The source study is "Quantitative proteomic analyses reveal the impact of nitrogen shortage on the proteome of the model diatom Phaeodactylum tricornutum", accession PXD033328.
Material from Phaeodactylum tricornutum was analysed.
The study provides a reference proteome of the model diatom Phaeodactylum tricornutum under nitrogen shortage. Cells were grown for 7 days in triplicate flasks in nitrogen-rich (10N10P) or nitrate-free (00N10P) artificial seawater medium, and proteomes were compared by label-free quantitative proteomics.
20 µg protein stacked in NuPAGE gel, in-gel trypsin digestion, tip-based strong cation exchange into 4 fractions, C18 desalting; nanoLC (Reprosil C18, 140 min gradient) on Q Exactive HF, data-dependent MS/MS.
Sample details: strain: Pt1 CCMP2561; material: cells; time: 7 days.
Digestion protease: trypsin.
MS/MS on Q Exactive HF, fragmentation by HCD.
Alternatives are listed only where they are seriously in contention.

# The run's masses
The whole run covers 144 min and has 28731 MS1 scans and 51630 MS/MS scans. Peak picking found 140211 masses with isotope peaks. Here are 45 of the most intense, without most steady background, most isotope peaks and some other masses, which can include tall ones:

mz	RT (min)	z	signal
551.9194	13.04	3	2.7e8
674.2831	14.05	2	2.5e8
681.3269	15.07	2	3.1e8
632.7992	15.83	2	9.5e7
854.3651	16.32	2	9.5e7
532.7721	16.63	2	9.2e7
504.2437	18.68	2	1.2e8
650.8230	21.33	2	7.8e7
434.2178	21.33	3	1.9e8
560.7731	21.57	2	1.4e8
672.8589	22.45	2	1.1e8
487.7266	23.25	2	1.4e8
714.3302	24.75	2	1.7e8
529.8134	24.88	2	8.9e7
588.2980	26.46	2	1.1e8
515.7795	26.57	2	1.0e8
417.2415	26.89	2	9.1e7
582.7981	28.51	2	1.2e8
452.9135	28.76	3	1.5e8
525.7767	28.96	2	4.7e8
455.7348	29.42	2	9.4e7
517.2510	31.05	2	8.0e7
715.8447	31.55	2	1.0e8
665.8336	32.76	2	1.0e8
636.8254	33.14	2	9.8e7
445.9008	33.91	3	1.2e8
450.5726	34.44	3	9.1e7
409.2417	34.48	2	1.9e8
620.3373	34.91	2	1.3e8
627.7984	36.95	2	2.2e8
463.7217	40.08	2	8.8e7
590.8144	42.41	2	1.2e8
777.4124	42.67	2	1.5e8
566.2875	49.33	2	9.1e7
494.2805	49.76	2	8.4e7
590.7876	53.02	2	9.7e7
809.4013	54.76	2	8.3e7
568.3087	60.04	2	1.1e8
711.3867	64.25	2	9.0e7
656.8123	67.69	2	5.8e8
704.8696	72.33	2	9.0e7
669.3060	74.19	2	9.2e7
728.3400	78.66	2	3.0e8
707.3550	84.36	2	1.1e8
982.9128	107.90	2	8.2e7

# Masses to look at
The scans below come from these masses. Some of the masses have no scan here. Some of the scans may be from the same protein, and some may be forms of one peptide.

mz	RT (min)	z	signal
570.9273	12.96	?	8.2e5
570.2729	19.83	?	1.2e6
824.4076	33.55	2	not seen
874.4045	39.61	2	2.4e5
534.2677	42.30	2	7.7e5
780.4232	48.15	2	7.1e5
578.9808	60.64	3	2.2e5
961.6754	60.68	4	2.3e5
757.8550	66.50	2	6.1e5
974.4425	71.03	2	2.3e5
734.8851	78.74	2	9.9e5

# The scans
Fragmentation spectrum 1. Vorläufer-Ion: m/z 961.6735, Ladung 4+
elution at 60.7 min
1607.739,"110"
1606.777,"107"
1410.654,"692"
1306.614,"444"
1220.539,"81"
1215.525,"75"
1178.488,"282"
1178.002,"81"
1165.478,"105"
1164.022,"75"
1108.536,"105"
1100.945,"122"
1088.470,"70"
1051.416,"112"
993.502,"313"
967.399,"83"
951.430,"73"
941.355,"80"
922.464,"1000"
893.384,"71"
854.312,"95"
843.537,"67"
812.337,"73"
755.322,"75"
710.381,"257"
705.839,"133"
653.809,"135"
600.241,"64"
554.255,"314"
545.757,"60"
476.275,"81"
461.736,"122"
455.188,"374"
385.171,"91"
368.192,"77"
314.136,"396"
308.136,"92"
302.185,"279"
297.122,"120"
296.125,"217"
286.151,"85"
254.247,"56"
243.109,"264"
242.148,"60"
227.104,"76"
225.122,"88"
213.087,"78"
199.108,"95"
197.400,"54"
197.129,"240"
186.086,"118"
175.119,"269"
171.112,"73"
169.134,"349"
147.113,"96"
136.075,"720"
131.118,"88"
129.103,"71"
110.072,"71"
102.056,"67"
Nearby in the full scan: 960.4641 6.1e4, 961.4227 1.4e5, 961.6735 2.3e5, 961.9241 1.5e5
Possible sequences:
- TSHEVEEEEEEEEERTEVATYPTDAPDFSSTIR at M+2	0.90
Peak labels:
- 175.12: y1
- 476.28: y4
- 710.38: y6
- 922.46: y8
- 461.74: y8++
- 993.50: y9
- 1108.54: y10
- 1306.61: y12
- 653.81: y12++
- 455.19: b4
- 554.26: b5
- 812.34: b7
- 600.24: b10++
- 1051.42: b17++
- 1100.95: b18++
- 545.76: y10-H2O++
- 308.14: b3-H2O
- 1178.00: b20-H2O++
- 1178.49: b20-NH3++
- 171.11: internal VA
- 199.11: internal PT
- 213.09: internal PD
- 286.15: internal ER
- 296.13: internal PTD-H2O
- 314.14: internal PTD
- 385.17: internal PTDA
- 102.06: immonium E
- 110.07: immonium H
- 136.08: immonium Y

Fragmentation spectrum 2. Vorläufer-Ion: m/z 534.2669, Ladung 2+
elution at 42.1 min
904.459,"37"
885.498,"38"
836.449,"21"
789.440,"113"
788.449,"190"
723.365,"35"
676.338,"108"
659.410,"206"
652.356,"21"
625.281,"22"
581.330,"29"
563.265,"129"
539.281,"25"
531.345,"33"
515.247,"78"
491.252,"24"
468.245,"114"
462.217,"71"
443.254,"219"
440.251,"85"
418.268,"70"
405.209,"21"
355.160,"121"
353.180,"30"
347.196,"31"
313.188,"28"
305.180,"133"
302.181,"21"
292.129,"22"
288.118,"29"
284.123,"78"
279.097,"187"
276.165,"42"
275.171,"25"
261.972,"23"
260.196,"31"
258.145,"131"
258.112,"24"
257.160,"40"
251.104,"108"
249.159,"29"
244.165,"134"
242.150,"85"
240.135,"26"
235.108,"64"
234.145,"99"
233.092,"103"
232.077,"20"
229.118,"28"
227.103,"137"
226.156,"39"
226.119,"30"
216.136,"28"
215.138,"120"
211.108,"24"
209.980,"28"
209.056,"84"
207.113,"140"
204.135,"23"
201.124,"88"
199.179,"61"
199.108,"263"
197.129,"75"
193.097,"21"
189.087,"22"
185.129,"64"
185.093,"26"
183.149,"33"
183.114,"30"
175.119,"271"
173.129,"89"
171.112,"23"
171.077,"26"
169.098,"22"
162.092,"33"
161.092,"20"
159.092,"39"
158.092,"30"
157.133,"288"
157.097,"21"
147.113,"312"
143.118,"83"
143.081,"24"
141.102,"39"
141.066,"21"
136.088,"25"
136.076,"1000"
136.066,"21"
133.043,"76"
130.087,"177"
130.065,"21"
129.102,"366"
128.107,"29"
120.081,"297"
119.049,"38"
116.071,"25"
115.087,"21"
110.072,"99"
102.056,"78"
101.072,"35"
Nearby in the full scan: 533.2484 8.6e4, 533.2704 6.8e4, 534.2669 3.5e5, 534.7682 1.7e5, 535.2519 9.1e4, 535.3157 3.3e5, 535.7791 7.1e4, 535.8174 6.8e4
Possible sequences:
- YDLLTDAEK	0.99
Peak labels:
- 147.11: y1
- 347.20: y3
- 462.22: y4
- 563.27: y5
- 789.44: y7
- 904.46: y8
- 279.10: b2
- 129.10: y1-H2O
- 130.09: y1-NH3
- 258.15: y2-H2O
- 251.10: a2
- 288.12: internal TDA
- 102.06: immonium E
- 136.08: immonium Y

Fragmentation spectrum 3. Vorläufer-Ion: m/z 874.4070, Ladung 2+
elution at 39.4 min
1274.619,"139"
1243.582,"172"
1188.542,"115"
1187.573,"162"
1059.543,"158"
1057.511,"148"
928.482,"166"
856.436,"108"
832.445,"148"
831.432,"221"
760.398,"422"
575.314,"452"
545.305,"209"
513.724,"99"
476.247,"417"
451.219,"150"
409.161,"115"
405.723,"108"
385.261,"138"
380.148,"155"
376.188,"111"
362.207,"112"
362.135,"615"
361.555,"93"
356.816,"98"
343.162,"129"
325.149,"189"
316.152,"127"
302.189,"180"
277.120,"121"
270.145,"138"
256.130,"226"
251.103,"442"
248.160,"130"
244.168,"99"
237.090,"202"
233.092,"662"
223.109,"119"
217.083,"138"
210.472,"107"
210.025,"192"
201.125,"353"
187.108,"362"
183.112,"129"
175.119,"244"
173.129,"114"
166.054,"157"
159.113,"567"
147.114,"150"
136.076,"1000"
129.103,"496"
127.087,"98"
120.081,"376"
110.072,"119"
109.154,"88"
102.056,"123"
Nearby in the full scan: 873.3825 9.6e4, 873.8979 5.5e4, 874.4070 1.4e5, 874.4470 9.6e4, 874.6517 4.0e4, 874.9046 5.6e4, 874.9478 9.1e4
Possible sequences:
- YSEVFEGM[Oxidation]NVVNNTK at M+1	0.98
Peak labels:
- 147.11: y1
- 248.16: y2
- 362.21: y3
- 476.25: y4
- 575.31: y5
- 251.10: b2
- 380.15: b3
- 129.10: y1-H2O
- 928.48: y9-CH4SO
- 233.09: b2-H2O
- 362.14: b3-H2O
- 223.11: a2
- 316.15: internal SEV
- 376.19: internal EVF
- 102.06: immonium E
- 120.08: immonium F
- 136.08: immonium Y

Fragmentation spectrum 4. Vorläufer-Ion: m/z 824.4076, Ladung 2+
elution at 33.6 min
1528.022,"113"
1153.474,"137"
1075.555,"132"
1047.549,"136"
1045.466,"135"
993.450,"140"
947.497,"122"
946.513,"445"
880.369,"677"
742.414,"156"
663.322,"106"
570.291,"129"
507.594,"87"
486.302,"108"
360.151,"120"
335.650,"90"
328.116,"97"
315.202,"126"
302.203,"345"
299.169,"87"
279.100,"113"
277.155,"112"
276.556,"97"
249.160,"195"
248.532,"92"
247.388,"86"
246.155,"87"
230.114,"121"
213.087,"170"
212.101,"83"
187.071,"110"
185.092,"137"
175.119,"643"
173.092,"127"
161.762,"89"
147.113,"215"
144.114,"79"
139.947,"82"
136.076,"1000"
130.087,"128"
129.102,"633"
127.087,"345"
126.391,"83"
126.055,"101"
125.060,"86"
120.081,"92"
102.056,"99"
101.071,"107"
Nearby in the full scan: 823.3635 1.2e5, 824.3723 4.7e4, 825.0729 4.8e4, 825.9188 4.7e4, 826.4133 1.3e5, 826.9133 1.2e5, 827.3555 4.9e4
Possible sequences:
- TAADSQQGFGSAPAIAR	0.80
- none of these	0.20
Peak labels:
- 175.12: y1
- 246.16: y2
- 742.41: y8
- 946.51: y10
- 173.09: b2
- 101.07: immonium Q
- 120.08: immonium F

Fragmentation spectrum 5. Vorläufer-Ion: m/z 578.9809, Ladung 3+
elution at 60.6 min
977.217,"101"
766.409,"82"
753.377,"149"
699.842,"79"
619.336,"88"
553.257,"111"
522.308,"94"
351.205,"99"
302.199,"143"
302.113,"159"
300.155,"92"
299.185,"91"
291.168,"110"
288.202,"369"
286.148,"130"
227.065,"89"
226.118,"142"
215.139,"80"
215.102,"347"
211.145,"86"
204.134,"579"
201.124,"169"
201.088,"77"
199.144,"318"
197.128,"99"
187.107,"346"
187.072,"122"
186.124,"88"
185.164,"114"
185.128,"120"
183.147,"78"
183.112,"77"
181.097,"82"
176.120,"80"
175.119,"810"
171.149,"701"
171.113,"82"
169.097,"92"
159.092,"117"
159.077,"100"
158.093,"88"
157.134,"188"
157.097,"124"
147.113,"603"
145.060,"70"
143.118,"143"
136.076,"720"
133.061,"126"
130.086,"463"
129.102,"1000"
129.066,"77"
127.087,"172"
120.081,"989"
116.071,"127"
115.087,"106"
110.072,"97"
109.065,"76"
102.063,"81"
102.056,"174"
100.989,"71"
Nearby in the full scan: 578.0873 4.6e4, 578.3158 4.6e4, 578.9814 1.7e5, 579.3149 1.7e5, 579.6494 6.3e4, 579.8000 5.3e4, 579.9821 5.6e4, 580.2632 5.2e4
Possible sequences:
- VVGEIAGDKITVDFSGK	0.90
Peak labels:
- 147.11: y1
- 204.13: y2
- 291.17: y3
- 553.26: y5
- 753.38: y7
- 619.34: y12++
- 199.14: b2
- 766.41: b15++
- 129.10: y1-H2O
- 130.09: y1-NH3
- 186.12: y2-H2O
- 187.11: y2-NH3
- 171.15: a2
- 300.16: internal GEI
- 102.06: immonium E
- 120.08: immonium F

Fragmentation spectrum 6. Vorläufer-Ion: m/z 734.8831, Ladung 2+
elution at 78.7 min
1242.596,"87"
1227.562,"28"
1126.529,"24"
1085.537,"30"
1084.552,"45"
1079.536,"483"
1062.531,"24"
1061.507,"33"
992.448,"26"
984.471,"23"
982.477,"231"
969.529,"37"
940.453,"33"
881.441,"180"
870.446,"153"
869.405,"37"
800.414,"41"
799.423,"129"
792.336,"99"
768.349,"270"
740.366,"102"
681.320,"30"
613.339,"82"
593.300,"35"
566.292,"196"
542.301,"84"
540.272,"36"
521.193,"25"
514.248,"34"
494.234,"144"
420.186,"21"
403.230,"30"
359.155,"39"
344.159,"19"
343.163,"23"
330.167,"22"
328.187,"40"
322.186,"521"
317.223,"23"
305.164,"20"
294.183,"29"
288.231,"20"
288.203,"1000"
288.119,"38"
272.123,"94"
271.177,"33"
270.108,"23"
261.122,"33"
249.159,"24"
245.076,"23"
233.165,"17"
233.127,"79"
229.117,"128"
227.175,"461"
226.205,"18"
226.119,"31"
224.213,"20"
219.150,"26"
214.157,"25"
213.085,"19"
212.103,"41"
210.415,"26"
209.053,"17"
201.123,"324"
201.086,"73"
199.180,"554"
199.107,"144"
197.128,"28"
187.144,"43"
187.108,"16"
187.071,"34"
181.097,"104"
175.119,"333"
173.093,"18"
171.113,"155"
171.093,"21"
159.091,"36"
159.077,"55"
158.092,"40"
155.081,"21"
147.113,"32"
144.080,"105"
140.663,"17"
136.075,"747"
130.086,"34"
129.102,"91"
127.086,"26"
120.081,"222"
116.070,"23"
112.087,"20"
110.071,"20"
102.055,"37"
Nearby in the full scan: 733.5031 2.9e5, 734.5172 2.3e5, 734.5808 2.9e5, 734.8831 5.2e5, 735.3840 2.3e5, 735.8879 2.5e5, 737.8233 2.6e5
Possible sequences:
- ILYPTLSDYDIR	0.90
Peak labels:
- 175.12: y1
- 288.20: y2
- 403.23: y3
- 566.29: y4
- 681.32: y5
- 768.35: y6
- 881.44: y7
- 982.48: y8
- 1079.54: y9
- 540.27: y9++
- 1242.60: y10
- 227.18: b2
- 158.09: y1-NH3
- 271.18: y2-NH3
- 199.18: a2
- 171.11: internal PT-CO
- 181.10: internal PT-H2O
- 199.11: internal PT
- 201.12: internal LS
- 229.12: internal DI
- 233.13: internal YP-CO
- 261.12: internal YP
- 514.25: internal PTLSD
- 112.09: immonium R-NH3
- 136.08: immonium Y

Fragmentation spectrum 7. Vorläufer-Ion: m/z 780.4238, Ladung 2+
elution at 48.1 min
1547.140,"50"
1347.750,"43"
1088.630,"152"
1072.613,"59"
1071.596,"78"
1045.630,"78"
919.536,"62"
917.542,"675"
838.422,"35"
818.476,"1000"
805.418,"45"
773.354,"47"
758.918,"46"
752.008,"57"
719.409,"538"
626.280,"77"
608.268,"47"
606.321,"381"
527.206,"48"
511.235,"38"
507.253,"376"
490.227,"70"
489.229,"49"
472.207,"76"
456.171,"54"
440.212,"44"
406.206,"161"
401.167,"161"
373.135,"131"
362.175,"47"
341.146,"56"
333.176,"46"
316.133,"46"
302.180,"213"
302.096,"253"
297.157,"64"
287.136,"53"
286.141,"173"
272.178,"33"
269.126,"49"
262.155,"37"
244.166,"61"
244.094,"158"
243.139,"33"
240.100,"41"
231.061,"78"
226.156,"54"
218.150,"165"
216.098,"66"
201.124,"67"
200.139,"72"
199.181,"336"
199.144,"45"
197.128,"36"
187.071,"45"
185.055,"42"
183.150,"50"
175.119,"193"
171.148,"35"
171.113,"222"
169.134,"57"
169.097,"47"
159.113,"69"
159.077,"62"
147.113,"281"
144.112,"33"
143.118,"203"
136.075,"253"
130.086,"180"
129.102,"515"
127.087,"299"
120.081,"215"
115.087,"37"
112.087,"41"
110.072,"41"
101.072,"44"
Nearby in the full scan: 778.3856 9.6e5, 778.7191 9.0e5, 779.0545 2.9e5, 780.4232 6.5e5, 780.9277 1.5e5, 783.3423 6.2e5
Possible sequences: unknown

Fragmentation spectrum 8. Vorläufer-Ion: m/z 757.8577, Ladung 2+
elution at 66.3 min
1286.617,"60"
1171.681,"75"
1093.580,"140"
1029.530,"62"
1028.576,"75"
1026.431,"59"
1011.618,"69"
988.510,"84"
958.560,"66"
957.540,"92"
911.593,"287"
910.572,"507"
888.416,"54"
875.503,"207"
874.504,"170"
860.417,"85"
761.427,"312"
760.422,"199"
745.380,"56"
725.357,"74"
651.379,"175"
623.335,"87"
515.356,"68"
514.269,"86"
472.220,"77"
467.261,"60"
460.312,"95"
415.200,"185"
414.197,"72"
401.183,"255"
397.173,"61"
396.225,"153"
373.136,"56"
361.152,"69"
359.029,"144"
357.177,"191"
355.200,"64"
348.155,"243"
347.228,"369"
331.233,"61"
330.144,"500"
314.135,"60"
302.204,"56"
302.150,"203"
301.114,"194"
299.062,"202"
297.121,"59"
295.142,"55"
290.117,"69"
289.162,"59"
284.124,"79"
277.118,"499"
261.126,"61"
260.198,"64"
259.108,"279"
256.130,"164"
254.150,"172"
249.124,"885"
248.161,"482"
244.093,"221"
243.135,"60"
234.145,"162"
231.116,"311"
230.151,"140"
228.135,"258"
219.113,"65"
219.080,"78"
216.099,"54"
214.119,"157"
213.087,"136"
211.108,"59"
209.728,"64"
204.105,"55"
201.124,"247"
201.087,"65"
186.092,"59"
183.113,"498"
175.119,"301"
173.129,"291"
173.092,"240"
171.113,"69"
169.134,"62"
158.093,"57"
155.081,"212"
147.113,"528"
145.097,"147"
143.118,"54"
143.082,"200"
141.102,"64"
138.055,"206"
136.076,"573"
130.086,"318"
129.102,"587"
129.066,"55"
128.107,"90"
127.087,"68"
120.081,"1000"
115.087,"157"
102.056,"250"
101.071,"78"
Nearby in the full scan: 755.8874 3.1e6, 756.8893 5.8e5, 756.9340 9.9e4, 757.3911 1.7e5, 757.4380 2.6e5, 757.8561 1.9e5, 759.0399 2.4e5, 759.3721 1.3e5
Possible sequences:
- INEEGDSFFELSK	0.60
- none of these	0.40
Peak labels:
- 147.11: y1
- 234.15: y2
- 347.23: y3
- 623.34: y5
- 228.14: b2
- 357.18: b3
- 129.10: y1-H2O
- 130.09: y1-NH3
- 211.11: b2-NH3
- 102.06: immonium E
- 120.08: immonium F
Further peaks fit a co-eluting peptide: VTATETPGLQALALK (2+, m/z 756.94): b2 201.12, y2 260.20, y3 331.23, y5 515.36, y9 910.57, y10 1011.62

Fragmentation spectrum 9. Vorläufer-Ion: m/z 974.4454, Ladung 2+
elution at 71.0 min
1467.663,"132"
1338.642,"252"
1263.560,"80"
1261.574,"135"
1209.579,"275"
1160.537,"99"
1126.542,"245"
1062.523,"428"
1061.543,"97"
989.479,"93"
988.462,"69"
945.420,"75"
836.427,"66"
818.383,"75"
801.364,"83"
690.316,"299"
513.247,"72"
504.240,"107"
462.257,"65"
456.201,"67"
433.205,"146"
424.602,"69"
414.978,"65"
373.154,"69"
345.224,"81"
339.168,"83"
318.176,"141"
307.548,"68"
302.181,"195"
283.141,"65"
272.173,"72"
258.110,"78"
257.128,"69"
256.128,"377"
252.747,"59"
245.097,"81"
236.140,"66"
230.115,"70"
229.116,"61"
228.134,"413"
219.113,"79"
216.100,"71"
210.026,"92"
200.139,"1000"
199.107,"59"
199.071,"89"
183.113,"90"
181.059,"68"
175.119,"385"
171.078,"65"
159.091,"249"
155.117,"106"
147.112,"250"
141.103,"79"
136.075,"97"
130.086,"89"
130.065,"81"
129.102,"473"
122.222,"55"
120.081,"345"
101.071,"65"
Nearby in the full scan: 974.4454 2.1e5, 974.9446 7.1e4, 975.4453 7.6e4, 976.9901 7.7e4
Possible sequences:
- NIEGSWTGDGIQWADGNK	0.99
Peak labels:
- 147.11: y1
- 318.18: y3
- 433.21: y4
- 504.24: y5
- 690.32: y6
- 818.38: y7
- 1160.54: y11
- 1261.57: y12
- 228.13: b2
- 129.10: y1-H2O
- 130.09: y1-NH3
- 801.36: y7-NH3
- 339.17: b3-H2O
- 200.14: a2
- 101.07: immonium Q
- 159.09: immonium W

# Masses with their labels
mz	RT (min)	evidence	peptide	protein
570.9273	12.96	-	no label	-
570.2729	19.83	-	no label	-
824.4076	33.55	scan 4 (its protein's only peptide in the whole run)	TAADSQQGFGSAPAIAR (uncertain)	DUF4460 domain-containing protein (A0A8J9T4Y4), if the peptide is right (rests on one peptide)
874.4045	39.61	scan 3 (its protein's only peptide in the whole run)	YSEVFEGM[Oxidation]NVVNNTK at M+1	non-specific serine/threonine protein kinase (B7FS83) (rests on one peptide)
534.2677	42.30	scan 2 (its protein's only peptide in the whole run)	YDLLTDAEK	Methyltransferase domain-containing protein (A0A8J9S2A7) (rests on one peptide)
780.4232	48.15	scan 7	no label	-
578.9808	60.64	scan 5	VVGEIAGDKITVDFSGK	Uncharacterized protein (A0A8J9RYI9)
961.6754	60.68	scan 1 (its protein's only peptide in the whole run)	TSHEVEEEEEEEEERTEVATYPTDAPDFSSTIR at M+2	Transcriptional coactivator p15 (PC4) C-terminal domain-containing protein (A0A8J9X787) (rests on one peptide)
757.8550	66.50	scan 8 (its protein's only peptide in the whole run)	INEEGDSFFELSK (uncertain)	Transcriptional coactivator p15 (PC4) C-terminal domain-containing protein (A0A8J9X787), if the peptide is right (rests on one peptide)
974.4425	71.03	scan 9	NIEGSWTGDGIQWADGNK	Uncharacterized protein (A0A8J9RYI9)
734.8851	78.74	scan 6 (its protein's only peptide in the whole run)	ILYPTLSDYDIR	non-specific serine/threonine protein kinase (B7FS83) (rests on one peptide)

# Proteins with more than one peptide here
- Scans 3 and 6: 2 peptides of non-specific serine/threonine protein kinase (CK2_1, B7FS83). These scans cover residues 45-59 and 118-129 of its 341 residues.
- Scans 5 and 9: 2 peptides of Uncharacterized protein (PTTT1_LOCUS3212, A0A8J9RYI9). These scans cover residues 103-119 and 124-141 of its 145 residues.